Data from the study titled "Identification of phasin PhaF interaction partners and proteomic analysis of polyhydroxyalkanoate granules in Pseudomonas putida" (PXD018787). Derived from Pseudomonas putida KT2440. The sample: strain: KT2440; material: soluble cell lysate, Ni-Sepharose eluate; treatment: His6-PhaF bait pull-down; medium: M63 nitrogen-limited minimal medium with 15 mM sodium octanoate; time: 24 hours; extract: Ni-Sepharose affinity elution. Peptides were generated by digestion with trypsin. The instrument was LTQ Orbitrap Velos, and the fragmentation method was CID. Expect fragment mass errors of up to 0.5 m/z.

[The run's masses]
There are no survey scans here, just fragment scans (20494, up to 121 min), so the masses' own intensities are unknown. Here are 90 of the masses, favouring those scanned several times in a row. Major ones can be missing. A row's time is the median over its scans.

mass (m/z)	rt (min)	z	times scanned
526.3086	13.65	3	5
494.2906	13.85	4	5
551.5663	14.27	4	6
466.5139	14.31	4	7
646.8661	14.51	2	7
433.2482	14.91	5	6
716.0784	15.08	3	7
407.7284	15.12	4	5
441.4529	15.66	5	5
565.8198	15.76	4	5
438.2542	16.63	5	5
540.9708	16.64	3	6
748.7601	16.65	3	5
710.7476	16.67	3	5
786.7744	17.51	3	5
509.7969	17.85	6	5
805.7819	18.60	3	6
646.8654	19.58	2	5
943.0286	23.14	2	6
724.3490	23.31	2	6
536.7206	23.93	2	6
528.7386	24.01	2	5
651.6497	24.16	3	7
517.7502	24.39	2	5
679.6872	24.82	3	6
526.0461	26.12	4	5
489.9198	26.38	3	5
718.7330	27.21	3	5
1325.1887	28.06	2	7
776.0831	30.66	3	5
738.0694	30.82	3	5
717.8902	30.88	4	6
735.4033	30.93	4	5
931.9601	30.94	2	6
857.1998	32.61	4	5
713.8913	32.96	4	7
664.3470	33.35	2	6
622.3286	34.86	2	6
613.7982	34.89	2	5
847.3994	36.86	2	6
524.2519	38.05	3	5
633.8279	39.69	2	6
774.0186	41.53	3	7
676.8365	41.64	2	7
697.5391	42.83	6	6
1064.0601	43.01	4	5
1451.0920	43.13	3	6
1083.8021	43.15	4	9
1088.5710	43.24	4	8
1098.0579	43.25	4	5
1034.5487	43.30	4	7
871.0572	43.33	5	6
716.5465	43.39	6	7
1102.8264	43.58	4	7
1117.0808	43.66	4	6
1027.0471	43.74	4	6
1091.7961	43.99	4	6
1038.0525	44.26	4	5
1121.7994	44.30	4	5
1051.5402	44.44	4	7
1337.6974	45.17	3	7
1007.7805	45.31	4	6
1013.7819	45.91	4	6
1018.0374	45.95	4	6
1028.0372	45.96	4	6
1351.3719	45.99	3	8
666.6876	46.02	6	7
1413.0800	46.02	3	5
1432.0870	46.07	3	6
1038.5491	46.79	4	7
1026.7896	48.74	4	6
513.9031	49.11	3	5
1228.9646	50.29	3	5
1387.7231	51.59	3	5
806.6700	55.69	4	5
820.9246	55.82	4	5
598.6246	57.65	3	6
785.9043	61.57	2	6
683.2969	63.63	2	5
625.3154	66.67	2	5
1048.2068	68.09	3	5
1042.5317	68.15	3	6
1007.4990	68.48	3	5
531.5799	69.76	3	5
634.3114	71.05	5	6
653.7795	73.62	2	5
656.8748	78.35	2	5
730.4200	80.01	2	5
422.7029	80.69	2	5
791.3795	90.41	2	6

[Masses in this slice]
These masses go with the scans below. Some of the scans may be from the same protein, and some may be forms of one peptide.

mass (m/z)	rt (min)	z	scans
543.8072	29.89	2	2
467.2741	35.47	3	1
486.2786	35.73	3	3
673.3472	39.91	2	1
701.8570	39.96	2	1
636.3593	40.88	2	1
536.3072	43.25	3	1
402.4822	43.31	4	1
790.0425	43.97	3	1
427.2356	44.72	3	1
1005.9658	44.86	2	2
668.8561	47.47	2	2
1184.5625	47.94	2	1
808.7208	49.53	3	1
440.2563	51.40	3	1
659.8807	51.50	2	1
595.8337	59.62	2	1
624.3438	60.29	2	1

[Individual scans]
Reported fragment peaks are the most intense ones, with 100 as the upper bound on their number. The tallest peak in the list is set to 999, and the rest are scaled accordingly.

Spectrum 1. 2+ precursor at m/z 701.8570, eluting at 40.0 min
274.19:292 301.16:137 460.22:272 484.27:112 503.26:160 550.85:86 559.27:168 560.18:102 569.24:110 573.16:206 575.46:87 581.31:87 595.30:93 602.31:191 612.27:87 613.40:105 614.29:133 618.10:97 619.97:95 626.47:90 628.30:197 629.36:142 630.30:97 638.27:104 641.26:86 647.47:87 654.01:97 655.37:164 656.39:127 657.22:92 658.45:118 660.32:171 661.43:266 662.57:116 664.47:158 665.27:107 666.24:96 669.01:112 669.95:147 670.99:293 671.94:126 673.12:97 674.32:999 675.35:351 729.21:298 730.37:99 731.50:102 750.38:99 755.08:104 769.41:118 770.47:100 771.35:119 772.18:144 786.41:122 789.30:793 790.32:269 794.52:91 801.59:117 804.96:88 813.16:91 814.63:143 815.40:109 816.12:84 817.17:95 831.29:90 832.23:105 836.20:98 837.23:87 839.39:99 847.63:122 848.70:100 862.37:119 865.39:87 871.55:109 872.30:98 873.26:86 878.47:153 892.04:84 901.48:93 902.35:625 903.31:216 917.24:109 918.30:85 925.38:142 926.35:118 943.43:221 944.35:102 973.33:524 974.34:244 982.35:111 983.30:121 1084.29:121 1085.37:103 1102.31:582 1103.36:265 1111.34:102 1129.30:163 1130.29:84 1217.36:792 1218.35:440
Explained peaks: y2 274.19 | y4 460.22 | y5 573.16 | y6 674.32 | y7 789.30 | y8 902.35 | y9 973.33 | y10 1102.31 | y11 1217.36 | b2 301.16 | b5 614.29 | b6 729.21 | b8 943.43 | b10 1129.30 | b8-H2O 925.38 | b9-H2O 982.35 | b9-NH3 983.30 | b10-H2O 1111.34 | y6 isotope 675.35 | b6 isotope 730.37 | y7 isotope 790.32 | y8 isotope 903.31 | b8 isotope 944.35 | y9 isotope 974.34 | y10 isotope 1103.36 | b10 isotope 1130.29 | y11 isotope 1218.35
Plausible peptides:
1. [+57.0215]-KDEALDTLGEVR, 60%
2. K[+57.0215]DEALDTLGEVR, 10%
3. something else, 30%
The doubt is over which residue is modified.

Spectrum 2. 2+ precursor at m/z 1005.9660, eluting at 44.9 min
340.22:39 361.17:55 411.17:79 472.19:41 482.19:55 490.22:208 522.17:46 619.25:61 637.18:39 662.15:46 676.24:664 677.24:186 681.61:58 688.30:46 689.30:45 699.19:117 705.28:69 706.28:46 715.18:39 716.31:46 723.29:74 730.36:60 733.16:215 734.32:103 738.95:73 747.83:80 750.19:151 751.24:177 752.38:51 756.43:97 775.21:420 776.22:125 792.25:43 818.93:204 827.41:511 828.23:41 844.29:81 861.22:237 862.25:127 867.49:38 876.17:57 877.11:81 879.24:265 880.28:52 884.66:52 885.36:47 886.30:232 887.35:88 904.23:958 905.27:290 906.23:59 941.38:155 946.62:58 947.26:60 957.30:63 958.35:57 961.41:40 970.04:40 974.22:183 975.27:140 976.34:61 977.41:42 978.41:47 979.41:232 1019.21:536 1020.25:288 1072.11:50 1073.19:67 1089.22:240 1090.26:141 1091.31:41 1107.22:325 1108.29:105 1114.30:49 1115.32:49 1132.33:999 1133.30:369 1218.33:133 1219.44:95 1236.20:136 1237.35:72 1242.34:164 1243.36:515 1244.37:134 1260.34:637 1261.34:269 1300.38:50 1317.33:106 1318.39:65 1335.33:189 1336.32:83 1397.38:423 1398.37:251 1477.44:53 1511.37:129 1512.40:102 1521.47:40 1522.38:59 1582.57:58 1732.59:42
Explained peaks: y3 361.17 | y4 490.22 | y5 619.25 | y6 676.24 | y7 775.21 | y8 904.23 | y9 1019.21 | y10 1132.33 | y11 1260.34 | y12 1397.38 | y12^2+ 699.19 | y13 1511.37 | y13^2+ 756.43 | y14 1582.57 | y15^2+ 827.41 | y16^2+ 884.66 | y17^2+ 941.38 | b7 751.24 | b8 879.24 | b10 1107.22 | b11 1236.20 | b12 1335.33 | b14 1521.47 | y8-H2O 886.30 | y10-H2O 1114.30 | y10-NH3 1115.32 | y11-H2O 1242.34 | y11-NH3 1243.36 | b4-H2O 411.17 | b5-H2O 482.19 | b7-H2O 733.16 | b8-H2O 861.22 | b9-H2O 974.22 | b10-H2O 1089.22 | b11-H2O 1218.33 | b12-H2O 1317.33 | b16-NH3 1732.59 | y6 isotope 677.24 | b7-H2O isotope 734.32 | b7 isotope 752.38 | y7 isotope 776.22 | b8 isotope 880.28 | y8-H2O isotope 887.35 | y8 isotope 905.27 | y9 isotope 1020.25 | b10 isotope 1108.29 | y10 isotope 1133.30 | b11-H2O isotope 1219.44 | b11 isotope 1237.35 | y11-NH3 isotope 1244.37 | y11 isotope 1261.34 | b12 isotope 1336.32 | y12 isotope 1398.37 | y13 isotope 1512.40
Plausible peptides:
1. ELDAANHQLDEVGEEVSR, 99%

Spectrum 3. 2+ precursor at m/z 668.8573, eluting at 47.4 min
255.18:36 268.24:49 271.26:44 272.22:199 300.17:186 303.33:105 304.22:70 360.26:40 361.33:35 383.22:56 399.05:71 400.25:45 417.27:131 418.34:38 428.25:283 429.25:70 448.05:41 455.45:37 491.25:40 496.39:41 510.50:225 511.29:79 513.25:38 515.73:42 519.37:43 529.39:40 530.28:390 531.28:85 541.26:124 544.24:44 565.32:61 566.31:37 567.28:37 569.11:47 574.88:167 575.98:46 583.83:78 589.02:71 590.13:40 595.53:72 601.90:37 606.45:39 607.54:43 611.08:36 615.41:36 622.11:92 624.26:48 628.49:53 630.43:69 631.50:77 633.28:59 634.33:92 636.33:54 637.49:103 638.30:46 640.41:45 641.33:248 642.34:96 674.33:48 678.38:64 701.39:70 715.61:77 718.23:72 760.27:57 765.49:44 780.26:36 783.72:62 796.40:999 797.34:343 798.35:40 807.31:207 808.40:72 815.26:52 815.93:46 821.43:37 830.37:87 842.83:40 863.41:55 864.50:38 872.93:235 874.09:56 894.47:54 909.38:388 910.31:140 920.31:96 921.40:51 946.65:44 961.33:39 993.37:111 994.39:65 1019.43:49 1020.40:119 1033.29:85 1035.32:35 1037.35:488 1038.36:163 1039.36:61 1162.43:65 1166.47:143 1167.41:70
Explained peaks: y3 417.27 | y4 530.28 | y6 796.40 | y7 909.38 | y8 1037.35 | y9 1166.47 | b2 300.17 | b3 428.25 | b4 541.26 | b5 678.38 | b6 807.31 | b7 920.31 | b8 1033.29 | b9 1162.43 | y5-H2O 641.33 | y8-NH3 1020.40 | y9-H2O^2+ 574.88 | a2 272.22 | y3 isotope 418.34 | b3 isotope 429.25 | y4 isotope 531.28 | y5-H2O isotope 642.34 | y6 isotope 797.34 | b6 isotope 808.40 | y7 isotope 910.31 | b7 isotope 921.40 | y8 isotope 1038.36 | y9 isotope 1167.41
Plausible peptides:
1. [+57.0215]-LEQLHELLER, 85%
2. something else, 15%

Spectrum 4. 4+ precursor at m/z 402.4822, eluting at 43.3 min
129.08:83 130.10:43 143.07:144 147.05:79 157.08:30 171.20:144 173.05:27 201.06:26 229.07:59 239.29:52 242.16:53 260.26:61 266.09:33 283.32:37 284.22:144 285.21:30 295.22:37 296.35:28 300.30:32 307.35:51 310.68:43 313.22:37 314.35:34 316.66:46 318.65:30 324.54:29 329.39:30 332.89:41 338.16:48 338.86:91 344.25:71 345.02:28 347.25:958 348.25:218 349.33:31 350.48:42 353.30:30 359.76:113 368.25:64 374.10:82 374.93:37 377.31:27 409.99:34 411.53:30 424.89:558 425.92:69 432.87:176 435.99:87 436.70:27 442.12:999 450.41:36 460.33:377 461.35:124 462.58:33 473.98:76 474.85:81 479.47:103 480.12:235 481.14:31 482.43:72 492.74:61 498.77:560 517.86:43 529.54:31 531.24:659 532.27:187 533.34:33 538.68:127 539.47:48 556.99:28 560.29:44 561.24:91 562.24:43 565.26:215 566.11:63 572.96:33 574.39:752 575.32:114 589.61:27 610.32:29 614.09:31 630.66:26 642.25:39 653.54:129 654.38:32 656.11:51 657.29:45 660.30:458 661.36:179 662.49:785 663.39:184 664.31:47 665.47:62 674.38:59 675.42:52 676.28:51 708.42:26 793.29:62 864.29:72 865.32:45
Explained peaks: y1 147.05 | y2 260.26 | y3 347.25 | y4 460.33 | y5 531.24 | y6 660.30 | y12^2+ 662.49 | y12^3+ 442.12 | y14^3+ 498.77 | b2 171.20 | b3 284.22 | b8^2+ 424.89 | b10^2+ 538.68 | b10^3+ 359.76 | b11^2+ 574.39 | y1-H2O 129.08 | y12-H2O^2+ 653.54 | b11-H2O^2+ 565.26 | a2 143.07 | y4 isotope 461.35 | y5 isotope 532.27 | y6 isotope 661.36
Plausible peptides:
1. LGIPSKHDVEALSIK, 99%

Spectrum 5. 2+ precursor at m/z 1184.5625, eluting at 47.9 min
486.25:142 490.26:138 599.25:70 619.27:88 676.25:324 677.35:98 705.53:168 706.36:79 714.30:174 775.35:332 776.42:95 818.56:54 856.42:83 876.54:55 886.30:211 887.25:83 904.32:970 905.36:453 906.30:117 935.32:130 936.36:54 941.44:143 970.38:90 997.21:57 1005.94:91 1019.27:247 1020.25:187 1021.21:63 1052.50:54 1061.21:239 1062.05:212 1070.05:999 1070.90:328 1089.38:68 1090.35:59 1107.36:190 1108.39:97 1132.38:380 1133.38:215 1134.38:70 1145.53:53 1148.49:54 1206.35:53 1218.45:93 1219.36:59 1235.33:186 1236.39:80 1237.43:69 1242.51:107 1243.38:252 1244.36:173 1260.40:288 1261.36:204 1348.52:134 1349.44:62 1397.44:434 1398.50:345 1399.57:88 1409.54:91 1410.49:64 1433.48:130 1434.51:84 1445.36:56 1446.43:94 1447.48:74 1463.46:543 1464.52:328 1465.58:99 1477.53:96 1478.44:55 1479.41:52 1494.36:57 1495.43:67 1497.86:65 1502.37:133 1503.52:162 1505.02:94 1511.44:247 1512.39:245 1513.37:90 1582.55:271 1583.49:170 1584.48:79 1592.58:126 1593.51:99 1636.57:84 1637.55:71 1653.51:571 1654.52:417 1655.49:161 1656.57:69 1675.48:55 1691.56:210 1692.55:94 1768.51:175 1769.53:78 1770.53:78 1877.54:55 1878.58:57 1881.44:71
Explained peaks: y4 490.26 | y5 619.27 | y6 676.25 | y7 775.35 | y8 904.32 | y9 1019.27 | y10 1132.38 | y11 1260.40 | y12 1397.44 | y13 1511.44 | y14 1582.55 | y15 1653.51 | y16 1768.51 | y17^2+ 941.44 | y18^2+ 1005.94 | y19^2+ 1070.05 | b4 486.25 | b5 599.25 | b6 714.30 | b8 856.42 | b9 970.38 | b10 1107.36 | b11 1235.33 | b12 1348.52 | b13 1463.46 | b14 1592.58 | b15 1691.56 | b17 1877.54 | y8-H2O 886.30 | y11-H2O 1242.51 | y11-NH3 1243.38 | y13-NH3 1494.36 | y15-NH3 1636.57 | b10-H2O 1089.38 | b11-NH3 1218.45 | b13-NH3 1446.43 | y6 isotope 677.35 | y7 isotope 776.42 | y8-H2O isotope 887.25 | y8 isotope 905.36 | y9 isotope 1020.25 | b10 isotope 1108.39 | y10 isotope 1133.38 | b11-NH3 isotope 1219.36 | b11 isotope 1236.39 | y11-NH3 isotope 1244.36 | y11 isotope 1261.36 | b12 isotope 1349.44 | y12 isotope 1398.50 | b13-NH3 isotope 1447.48 | b13 isotope 1464.52 | y13-NH3 isotope 1495.43 | y13 isotope 1512.39 | y14 isotope 1583.49 | b14 isotope 1593.51 | y15-NH3 isotope 1637.55 | y15 isotope 1654.52 | b15 isotope 1692.55 | y16 isotope 1769.53 | b17 isotope 1878.58
Plausible peptides:
1. IDKELDAANHQLDEVGEEVSR via the M+1 peak, 90%

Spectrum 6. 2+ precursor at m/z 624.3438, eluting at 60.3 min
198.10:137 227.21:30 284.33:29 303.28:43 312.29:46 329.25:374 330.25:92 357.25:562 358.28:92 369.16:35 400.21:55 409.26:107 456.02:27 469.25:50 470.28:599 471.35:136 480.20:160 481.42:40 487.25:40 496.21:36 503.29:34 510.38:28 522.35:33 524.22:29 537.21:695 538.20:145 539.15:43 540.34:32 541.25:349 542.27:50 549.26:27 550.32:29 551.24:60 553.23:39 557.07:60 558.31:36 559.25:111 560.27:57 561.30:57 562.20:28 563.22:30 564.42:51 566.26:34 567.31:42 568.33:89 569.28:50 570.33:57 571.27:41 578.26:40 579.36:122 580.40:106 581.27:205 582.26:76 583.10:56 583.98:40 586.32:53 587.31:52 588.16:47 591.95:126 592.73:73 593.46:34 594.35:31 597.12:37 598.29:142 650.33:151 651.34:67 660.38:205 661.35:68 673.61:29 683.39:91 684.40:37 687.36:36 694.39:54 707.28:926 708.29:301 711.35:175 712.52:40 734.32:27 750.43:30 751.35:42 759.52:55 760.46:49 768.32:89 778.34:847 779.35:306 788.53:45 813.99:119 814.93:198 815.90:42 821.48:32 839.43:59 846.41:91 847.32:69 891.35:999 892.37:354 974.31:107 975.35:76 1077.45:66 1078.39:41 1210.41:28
Explained peaks: y3 409.26 | y4 480.20 | y5 537.21 | y6 650.33 | y7 707.28 | y8 778.34 | y9 891.35 | y10 1077.45 | b2 357.25 | b3 470.28 | b4 541.25 | b5 598.29 | b6 711.35 | b7 768.32 | b8 839.43 | b7-H2O 750.43 | b8-H2O 821.48 | a2 329.25 | a5 570.33 | a6 683.39 | b2 isotope 358.28 | b3 isotope 471.35 | y5 isotope 538.20 | b4 isotope 542.27 | y6 isotope 651.34 | y7 isotope 708.29 | b6 isotope 712.52 | y8 isotope 779.35 | y9 isotope 892.37 | y10 isotope 1078.39
Plausible peptides:
1. [+57.0215]-IWLAGIGAYAR, 80%
2. something else, 20%

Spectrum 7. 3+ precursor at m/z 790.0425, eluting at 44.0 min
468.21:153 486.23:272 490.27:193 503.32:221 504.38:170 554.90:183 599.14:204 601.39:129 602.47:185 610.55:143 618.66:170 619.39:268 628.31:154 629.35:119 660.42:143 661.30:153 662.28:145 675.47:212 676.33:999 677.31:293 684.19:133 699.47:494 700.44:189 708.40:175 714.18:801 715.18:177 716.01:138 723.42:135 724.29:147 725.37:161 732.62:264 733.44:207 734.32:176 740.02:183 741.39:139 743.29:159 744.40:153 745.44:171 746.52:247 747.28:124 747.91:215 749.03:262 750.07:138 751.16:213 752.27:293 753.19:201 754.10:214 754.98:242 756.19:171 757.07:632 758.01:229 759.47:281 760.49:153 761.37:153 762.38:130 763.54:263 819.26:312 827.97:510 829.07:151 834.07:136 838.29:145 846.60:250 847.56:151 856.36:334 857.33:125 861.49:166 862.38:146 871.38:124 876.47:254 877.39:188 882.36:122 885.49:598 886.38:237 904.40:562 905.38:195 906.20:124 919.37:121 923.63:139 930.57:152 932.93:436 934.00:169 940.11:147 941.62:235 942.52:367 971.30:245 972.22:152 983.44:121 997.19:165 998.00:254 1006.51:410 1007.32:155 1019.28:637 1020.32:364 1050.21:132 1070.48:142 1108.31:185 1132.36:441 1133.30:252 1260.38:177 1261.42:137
Against scan 2, the neutral mass is about 357.19 Da heavier. The peaks in common include that scan's y4, y6, y8, y9, y10 and y12^2+.
Explained peaks: y4 490.27 | y6 676.33 | y8 904.40 | y9 1019.28 | y10 1132.36 | y12^2+ 699.47 | y13^2+ 757.07 | y15^2+ 827.97 | y16^2+ 885.49 | y18^2+ 1006.51 | y19^2+ 1070.48 | b5 599.14 | b8 856.36 | b9 971.30 | b10^2+ 554.90 | b12^2+ 675.47 | b17^2+ 940.11 | b4-H2O 468.21 | b4 or b9^2+ 486.23 | b6 or y19^3+ 714.18 | y6 isotope 677.31 | b8 isotope 857.33 | y8 isotope 905.38 | b9 isotope 972.22 | y9 isotope 1020.32 | y10 isotope 1133.30
Plausible peptides:
1. IDKELDAAN[+0.9840]HQLDEVGEEVSR, 95%

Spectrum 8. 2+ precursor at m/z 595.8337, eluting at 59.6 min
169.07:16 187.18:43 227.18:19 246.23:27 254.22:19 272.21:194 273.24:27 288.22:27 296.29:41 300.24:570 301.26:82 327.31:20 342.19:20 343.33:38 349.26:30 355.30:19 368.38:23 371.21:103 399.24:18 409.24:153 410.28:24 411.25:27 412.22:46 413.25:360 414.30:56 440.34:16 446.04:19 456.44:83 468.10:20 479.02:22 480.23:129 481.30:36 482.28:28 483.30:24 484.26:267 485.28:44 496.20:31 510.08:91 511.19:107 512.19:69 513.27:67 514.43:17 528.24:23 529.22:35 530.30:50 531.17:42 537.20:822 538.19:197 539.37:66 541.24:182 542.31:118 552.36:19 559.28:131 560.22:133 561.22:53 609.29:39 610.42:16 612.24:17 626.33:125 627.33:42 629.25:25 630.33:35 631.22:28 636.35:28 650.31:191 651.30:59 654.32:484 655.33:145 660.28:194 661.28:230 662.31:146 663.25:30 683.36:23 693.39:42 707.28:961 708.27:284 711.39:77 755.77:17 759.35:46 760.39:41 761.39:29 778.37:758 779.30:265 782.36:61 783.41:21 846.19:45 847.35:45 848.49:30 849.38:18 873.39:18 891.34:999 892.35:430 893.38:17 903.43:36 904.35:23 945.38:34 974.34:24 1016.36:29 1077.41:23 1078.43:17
Explained peaks: y2 246.23 | y3 409.24 | y4 480.23 | y5 537.20 | y6 650.31 | y7 707.28 | y8 778.37 | y9 891.34 | b2 300.24 | b3 413.25 | b4 484.26 | b5 541.24 | b6 654.32 | b7 711.39 | b8 782.36 | b9 945.38 | b6-H2O 636.35 | b7-H2O 693.39 | a2 272.21 | a6 626.33 | a7 683.36 | y3 isotope 410.28 | b3 isotope 414.30 | y4 isotope 481.30 | b4 isotope 485.28 | y5 isotope 538.19 | y6 isotope 651.30 | b6 isotope 655.33 | y7 isotope 708.27 | y8 isotope 779.30 | b8 isotope 783.41 | y9 isotope 892.35
Plausible peptides:
1. IWLAGIGAYAR, 99%

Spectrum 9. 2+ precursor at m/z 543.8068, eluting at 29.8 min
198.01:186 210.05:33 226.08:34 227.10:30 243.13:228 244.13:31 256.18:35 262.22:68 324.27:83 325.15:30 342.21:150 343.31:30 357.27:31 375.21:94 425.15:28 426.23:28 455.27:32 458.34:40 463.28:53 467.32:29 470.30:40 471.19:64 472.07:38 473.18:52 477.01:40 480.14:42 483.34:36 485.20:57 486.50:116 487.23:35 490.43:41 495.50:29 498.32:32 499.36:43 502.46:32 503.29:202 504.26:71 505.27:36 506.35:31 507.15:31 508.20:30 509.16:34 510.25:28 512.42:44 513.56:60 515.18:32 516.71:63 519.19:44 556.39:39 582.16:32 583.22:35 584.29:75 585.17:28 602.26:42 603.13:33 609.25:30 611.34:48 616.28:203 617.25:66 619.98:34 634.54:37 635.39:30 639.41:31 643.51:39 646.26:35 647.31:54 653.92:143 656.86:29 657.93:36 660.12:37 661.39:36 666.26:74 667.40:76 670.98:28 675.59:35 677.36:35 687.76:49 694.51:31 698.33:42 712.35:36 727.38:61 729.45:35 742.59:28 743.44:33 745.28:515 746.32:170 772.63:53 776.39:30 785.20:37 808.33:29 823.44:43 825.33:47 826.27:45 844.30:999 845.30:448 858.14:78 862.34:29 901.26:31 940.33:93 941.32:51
Explained peaks: y3 375.21 | y4 503.29 | y5 616.28 | y6 745.28 | y7 844.30 | b2 243.13 | b3 342.21 | b4 471.19 | b5 584.29 | b6 712.35 | b8 940.33 | y4-H2O 485.20 | y6-H2O 727.38 | b2-NH3 226.08 | b3-H2O 324.27 | y4 isotope 504.26 | b5 isotope 585.17 | y5 isotope 617.25 | y6 isotope 746.32 | y7 isotope 845.30 | b8 isotope 941.32
Plausible peptides:
1. GK[+57.0215]VEIQLDK, 40%
2. [+57.0215]-GKVEIQLDK, 30%
3. something else, 30%
The doubt is over which residue is modified.

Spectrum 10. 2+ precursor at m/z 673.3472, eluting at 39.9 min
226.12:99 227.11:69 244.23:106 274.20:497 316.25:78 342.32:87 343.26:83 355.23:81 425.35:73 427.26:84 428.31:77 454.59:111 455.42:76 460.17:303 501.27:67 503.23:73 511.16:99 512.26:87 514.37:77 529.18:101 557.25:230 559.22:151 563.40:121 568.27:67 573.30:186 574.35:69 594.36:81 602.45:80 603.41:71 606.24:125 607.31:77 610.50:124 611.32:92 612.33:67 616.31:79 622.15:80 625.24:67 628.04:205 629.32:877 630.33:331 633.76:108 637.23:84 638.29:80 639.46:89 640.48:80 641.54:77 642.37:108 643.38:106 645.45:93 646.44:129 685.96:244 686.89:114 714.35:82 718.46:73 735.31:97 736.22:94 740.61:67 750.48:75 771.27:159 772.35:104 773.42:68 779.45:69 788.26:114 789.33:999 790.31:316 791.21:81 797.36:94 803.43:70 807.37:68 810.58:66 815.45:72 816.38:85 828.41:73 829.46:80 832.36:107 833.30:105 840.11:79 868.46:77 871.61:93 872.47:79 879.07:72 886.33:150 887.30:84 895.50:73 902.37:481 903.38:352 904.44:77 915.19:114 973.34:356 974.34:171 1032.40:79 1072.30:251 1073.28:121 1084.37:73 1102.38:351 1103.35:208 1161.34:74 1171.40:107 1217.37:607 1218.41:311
Explained peaks: y2 274.20 | y4 460.17 | y5 573.30 | y7 789.33 | y8 902.37 | y9 973.34 | y10 1102.38 | y11 1217.37 | b2 244.23 | b5 557.25 | b8 886.33 | b10 1072.30 | b11 1171.40 | y7-H2O 771.27 | y10-H2O 1084.37 | b2-H2O 226.12 | b8-H2O 868.46 | a5 529.18 | y5 isotope 574.35 | y7 isotope 790.31 | b8 isotope 887.30 | y8 isotope 903.38 | y9 isotope 974.34 | b10 isotope 1073.28 | y10 isotope 1103.35 | y11 isotope 1218.41
Plausible peptides:
1. KDEALDTLGEVR, 99%

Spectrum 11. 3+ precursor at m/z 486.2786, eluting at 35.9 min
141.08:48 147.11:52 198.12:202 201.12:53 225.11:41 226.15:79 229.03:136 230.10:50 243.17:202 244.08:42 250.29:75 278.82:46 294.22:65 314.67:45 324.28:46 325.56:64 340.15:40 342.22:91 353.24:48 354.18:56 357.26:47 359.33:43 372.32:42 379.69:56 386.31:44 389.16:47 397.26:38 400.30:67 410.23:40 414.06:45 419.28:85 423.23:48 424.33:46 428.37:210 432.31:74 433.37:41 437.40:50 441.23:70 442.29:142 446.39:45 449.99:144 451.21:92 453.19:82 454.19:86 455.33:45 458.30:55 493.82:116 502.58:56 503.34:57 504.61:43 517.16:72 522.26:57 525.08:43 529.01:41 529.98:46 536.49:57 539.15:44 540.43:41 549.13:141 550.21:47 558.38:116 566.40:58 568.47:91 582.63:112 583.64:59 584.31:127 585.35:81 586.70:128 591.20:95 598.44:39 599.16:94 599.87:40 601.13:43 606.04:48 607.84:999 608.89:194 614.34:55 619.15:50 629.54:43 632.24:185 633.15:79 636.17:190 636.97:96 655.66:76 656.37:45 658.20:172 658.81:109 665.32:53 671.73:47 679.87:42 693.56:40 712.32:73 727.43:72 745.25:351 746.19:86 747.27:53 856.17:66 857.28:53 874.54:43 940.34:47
Explained peaks: y1 147.11 | y3 389.16 | y5 632.24 | y6 745.25 | y8^2+ 493.82 | y9^2+ 558.38 | y10^2+ 607.84 | b2 243.17 | b3 342.22 | b5 584.31 | b6 712.32 | b10^2+ 591.20 | y7-H2O^2+ 428.37 | b4-H2O 453.19 | b4-NH3 454.19 | y5 isotope 633.15 | y6 isotope 746.19
Plausible peptides:
1. [+57.0215]-GKVEIQLDKIEK, 60%
2. GK[+57.0215]VEIQLDKIEK, 25%
3. something else, 15%
The doubt is over which residue is modified.

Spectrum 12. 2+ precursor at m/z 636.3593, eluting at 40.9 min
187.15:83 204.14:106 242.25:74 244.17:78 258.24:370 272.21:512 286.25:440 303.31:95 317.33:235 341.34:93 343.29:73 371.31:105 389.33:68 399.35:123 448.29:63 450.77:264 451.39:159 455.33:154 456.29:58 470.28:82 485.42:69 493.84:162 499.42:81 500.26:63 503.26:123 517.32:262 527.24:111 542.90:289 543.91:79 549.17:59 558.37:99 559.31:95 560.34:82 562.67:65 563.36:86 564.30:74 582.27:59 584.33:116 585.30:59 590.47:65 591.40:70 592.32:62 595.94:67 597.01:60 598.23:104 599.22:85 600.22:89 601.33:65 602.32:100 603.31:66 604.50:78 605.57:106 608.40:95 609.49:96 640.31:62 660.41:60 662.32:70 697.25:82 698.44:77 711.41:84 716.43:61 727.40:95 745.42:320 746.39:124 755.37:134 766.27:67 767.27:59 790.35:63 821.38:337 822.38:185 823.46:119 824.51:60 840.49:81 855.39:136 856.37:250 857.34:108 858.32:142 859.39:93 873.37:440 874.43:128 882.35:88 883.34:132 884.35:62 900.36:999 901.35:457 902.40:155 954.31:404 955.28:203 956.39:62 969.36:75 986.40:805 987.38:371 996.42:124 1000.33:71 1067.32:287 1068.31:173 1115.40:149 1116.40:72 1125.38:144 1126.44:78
Explained peaks: y3 389.33 | y4 517.32 | y6 745.42 | y7 873.37 | y8 986.40 | y8^2+ 493.84 | y9 1115.40 | y9^2+ 558.37 | b2 286.25 | b3 399.35 | b4 527.24 | b5 640.31 | b6 755.37 | b7 883.34 | b8 996.42 | b9 1125.38 | y7-NH3 856.37 | a2 258.24 | y6-H2O or a6 727.40 | y7-H2O or a7 855.39 | y6 isotope 746.39 | y7-NH3 isotope 857.34 | y7 isotope 874.43 | b7 isotope 884.35 | y8 isotope 987.38 | y9 isotope 1116.40 | b9 isotope 1126.44
Plausible peptides:
1. [+57.0215]-VEIQLDKIEK, 80%
2. something else, 20%

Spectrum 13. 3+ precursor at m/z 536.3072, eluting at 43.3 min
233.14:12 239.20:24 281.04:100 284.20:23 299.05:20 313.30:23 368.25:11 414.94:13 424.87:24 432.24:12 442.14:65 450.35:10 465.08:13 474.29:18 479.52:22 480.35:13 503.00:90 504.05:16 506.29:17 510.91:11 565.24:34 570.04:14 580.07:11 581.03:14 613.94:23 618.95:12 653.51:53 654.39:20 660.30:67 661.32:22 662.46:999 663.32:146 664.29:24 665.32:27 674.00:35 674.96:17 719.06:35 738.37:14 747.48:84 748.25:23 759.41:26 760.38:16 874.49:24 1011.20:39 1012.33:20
Same neutral mass as scan 4, at another charge and at about the same time. Shared peaks include that scan's b3, b8^2+, y6 and y12^2+.
Explained peaks: y6 660.30 | y7 759.41 | y8 874.49 | y11^2+ 613.94 | y12^2+ 662.46 | y13^2+ 719.06 | y14^2+ 747.48 | b3 284.20 | b8^2+ 424.87 | y12-H2O^2+ 653.51 | b11-H2O^2+ 565.24 | b13-H2O^2+ 665.32 | y6 isotope 661.32 | y7 isotope 760.38
Plausible peptides:
1. LGIPSKHDVEALSIK, 99%

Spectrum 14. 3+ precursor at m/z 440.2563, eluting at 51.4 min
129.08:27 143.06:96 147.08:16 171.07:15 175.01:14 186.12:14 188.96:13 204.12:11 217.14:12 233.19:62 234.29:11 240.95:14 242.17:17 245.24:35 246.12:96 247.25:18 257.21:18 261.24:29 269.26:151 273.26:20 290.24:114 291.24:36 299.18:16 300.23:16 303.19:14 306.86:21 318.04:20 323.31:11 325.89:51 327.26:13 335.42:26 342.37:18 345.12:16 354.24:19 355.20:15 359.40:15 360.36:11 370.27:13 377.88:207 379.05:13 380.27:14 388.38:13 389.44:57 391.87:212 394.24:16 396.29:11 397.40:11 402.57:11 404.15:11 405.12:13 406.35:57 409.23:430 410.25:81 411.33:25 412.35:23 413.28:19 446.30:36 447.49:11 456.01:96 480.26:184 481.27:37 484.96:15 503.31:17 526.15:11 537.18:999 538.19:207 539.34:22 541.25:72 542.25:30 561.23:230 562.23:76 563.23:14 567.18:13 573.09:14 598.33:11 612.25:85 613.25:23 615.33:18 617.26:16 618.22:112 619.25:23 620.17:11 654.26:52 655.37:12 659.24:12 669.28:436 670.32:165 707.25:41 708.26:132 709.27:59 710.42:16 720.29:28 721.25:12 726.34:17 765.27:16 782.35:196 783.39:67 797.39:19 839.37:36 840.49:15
Against scan 8, the neutral mass is about 128.09 Da heavier. The peaks in common include that scan's y2, y3, y4, y5 and y7. Moved by the same mass: scan 8's b3 to 541.25 (b4 here), b4 to 612.25 (b5 here), b5 to 669.28 (b6 here), b6 to 782.35 (b7 here), b7 to 839.37 (b8 here).
Explained peaks: y2 246.12 | y3 409.23 | y4 480.26 | y5 537.18 | y5^2+ 269.26 | y7 707.25 | y9^2+ 446.30 | b4 541.25 | b5 612.25 | b6 669.28 | b6^2+ 335.42 | b7 782.35 | b7^2+ 391.87 | b8 839.37 | b9^2+ 456.01 | y3 isotope 410.25 | y4 isotope 481.27 | y5 isotope 538.19 | b4 isotope 542.25 | b5 isotope 613.25 | b6 isotope 670.32 | b7 isotope 783.39 | b8 isotope 840.49
Plausible peptides:
1. KIWLAGIGAYAR, 99%

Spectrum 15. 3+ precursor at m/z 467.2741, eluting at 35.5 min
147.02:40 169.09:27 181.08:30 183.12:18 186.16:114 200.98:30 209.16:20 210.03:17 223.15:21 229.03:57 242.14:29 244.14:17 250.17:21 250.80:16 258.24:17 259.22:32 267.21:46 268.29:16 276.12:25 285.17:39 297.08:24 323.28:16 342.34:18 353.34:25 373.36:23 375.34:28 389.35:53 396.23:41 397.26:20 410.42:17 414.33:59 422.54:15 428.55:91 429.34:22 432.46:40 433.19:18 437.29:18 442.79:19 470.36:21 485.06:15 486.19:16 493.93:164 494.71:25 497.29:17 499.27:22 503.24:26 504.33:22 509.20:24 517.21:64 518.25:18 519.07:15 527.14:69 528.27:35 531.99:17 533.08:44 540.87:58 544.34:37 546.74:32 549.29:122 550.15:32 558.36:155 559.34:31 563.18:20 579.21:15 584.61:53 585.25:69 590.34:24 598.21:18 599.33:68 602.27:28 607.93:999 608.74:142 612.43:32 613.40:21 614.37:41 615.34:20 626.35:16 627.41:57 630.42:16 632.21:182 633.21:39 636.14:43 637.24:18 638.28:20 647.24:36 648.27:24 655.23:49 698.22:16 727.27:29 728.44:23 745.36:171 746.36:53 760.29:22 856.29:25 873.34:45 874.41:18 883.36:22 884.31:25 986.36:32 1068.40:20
Explained peaks: y1 147.02 | y2 276.12 | y4 517.21 | y5 632.21 | y6 745.36 | y7 873.34 | y8 986.36 | y8^2+ 493.93 | y9^2+ 558.36 | y10^2+ 607.93 | b2 186.16 | b3 285.17 | b5 527.14 | b6 655.23 | b8 883.36 | y9-H2O^2+ 549.29 | b5-H2O 509.20 | y7-H2O^2+ or y7-NH3^2+ 428.55 | y4 isotope 518.25 | y5 isotope 633.21 | y6 isotope 746.36 | y7 isotope 874.41
Plausible peptides:
1. GKVEIQLDKIEK, 99%

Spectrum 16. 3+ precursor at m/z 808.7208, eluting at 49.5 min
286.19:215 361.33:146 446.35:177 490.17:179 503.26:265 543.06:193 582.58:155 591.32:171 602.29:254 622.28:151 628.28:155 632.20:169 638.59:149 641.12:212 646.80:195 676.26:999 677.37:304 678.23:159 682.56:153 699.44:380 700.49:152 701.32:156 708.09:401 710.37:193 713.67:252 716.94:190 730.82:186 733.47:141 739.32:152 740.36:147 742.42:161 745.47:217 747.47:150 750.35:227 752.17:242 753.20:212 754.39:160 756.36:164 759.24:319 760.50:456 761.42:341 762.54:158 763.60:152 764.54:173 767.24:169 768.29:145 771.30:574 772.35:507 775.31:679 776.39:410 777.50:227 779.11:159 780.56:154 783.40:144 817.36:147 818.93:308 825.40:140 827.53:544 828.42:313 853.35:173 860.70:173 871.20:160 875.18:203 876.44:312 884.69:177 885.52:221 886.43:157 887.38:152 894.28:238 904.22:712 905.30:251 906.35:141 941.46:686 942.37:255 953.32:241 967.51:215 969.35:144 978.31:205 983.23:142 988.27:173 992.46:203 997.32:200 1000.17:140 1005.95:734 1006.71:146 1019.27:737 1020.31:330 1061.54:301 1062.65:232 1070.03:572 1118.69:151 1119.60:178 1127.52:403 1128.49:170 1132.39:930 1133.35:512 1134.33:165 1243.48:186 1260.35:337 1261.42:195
Compared with scan 7, this peptide measures about 56.03 Da heavier. Shared peaks include that scan's y4, y6, y8, y9, y10, y12^2+, y15^2+ and y19^2+. Shifted by that mass, divided by the ion's charge: that scan's b10^2+ to 582.58.
Explained peaks: y4 490.17 | y6 676.26 | y7 775.31 | y8 904.22 | y9 1019.27 | y10 1132.39 | y11 1260.35 | y12^2+ 699.44 | y13^2+ 756.36 | y15^2+ 827.53 | y16^2+ 884.69 | y17^2+ 941.46 | y18^2+ 1005.95 | y19^2+ 1070.03 | y20^2+ 1127.52 | b4 543.06 | b6 771.30 | b10^2+ 582.58 | b11^2+ 646.80 | b13^2+ 760.50 | y6 isotope 677.37 | y7 isotope 776.39 | y8 isotope 905.30 | y9 isotope 1020.31 | y10 isotope 1133.35 | y11 isotope 1261.42
Plausible peptides:
1. [+57.0215]-IDKELDAANHQLDEVGEEVSR, 65%
2. ID[+57.0215]KELDAANHQLDEVGEEVSR, 15%
3. something else, 20%
The doubt is over which residue is modified.

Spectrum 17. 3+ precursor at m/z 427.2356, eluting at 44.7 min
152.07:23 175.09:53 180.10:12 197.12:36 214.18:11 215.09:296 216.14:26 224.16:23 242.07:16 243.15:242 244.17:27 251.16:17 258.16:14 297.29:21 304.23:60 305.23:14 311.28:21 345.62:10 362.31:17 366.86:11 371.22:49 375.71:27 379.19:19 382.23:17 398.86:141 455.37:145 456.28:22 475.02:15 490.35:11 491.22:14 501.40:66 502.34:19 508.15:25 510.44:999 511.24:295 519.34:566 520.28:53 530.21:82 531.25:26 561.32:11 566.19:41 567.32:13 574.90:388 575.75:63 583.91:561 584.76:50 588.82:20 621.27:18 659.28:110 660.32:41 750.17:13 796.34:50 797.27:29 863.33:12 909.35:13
Relative to scan 3, this peptide measures about 57.02 Da lighter. Shared peaks include that scan's y4 and y6. Shifted by that mass: scan 3's b2 to 243.15, b3 to 371.22.
Explained peaks: y1 175.09 | y2 304.23 | y4 530.21 | y5 659.28 | y6 796.34 | y6^2+ 398.86 | y7^2+ 455.37 | y8^2+ 519.34 | y9^2+ 583.91 | b2 243.15 | b3 371.22 | b5^2+ 311.28 | b6^2+ 375.71 | y8-H2O^2+ 510.44 | y9-H2O^2+ 574.90 | a2 215.09 | y4 isotope 531.25 | y5 isotope 660.32 | y6 isotope 797.27
Plausible peptides:
1. LEQLHELLER, 99%

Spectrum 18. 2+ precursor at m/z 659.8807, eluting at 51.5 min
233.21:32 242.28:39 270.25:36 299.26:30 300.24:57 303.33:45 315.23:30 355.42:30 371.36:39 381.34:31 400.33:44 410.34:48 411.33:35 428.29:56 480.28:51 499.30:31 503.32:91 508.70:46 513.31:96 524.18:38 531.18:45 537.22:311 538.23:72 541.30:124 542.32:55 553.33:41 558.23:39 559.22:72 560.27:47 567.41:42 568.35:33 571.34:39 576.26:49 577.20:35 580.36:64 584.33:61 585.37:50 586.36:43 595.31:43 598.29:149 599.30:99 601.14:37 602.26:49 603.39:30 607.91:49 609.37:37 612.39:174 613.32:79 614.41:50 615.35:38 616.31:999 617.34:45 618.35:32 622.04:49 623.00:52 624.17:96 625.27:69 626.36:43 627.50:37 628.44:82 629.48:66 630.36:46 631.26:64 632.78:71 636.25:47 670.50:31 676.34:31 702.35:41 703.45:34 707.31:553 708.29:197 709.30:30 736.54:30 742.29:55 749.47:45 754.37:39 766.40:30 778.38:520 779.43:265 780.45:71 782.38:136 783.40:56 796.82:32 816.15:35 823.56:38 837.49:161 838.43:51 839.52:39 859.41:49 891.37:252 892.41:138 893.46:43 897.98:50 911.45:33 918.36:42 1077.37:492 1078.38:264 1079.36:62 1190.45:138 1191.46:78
Same neutral mass as scan 14, in a different charge state and at about the same time. The peaks in common include scan 14's b4, b5, b7, y4, y5 and y7.
Explained peaks: y4 480.28 | y5 537.22 | y7 707.31 | y8 778.38 | y9 891.37 | y10 1077.37 | y11 1190.45 | b3 428.29 | b4 541.30 | b5 612.39 | b7 782.38 | b4-NH3 524.18 | b5-NH3 595.31 | a4 513.31 | a5 584.33 | y5 isotope 538.23 | b4 isotope 542.32 | b5 isotope 613.32 | y7 isotope 708.29 | y8 isotope 779.43 | b7 isotope 783.40 | y9 isotope 892.41 | y10 isotope 1078.38 | y11 isotope 1191.46
Plausible peptides:
1. KIWLAGIGAYAR, 99%

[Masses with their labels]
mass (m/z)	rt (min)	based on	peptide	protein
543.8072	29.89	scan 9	GK[+57.0215]VEIQLDK (only a guess)	Poly granule-associated protein (Q88D20), if the peptide is right
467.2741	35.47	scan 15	GKVEIQLDKIEK	Poly granule-associated protein (Q88D20)
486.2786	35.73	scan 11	[+57.0215]-GKVEIQLDKIEK (site uncertain)	Poly granule-associated protein (Q88D20)
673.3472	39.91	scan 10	KDEALDTLGEVR	Poly granule-associated protein (Q88D20)
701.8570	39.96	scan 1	[+57.0215]-KDEALDTLGEVR (uncertain)	Poly granule-associated protein (Q88D20), if the peptide is right
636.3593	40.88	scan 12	[+57.0215]-VEIQLDKIEK (uncertain)	Poly granule-associated protein (Q88D20), if the peptide is right
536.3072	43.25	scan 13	LGIPSKHDVEALSIK	Poly granule-associated protein (Q88D20)
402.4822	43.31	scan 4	LGIPSKHDVEALSIK	Poly granule-associated protein (Q88D20)
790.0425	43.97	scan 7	IDKELDAAN[+0.9840]HQLDEVGEEVSR	Poly granule-associated protein (Q88D20)
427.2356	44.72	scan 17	LEQLHELLER	Poly granule-associated protein (Q88D20)
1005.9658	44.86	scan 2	ELDAANHQLDEVGEEVSR	Poly granule-associated protein (Q88D20)
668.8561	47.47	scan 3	[+57.0215]-LEQLHELLER	Poly granule-associated protein (Q88D20)
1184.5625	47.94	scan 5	IDKELDAANHQLDEVGEEVSR via the M+1 peak	Poly granule-associated protein (Q88D20)
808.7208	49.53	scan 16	[+57.0215]-IDKELDAANHQLDEVGEEVSR (uncertain)	Poly granule-associated protein (Q88D20), if the peptide is right
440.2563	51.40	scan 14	KIWLAGIGAYAR	Poly granule-associated protein (Q88D20)
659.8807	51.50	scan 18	KIWLAGIGAYAR	Poly granule-associated protein (Q88D20)
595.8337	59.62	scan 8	IWLAGIGAYAR	Poly granule-associated protein (Q88D20)
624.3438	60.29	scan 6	[+57.0215]-IWLAGIGAYAR (uncertain)	Poly granule-associated protein (Q88D20), if the peptide is right

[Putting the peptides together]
- Scans 2, 3, 4, 5, 7, 8, 10, 11, 13, 14, 15, 17 and 18: 8 peptides of Poly granule-associated protein (PP_5008, Q88D20). These scans cover residues 9-20, 25-36, 63-83, 86-97 and 110-134 of its 139 residues. Scans 1, 6, 9, 12 and 16 may belong here too.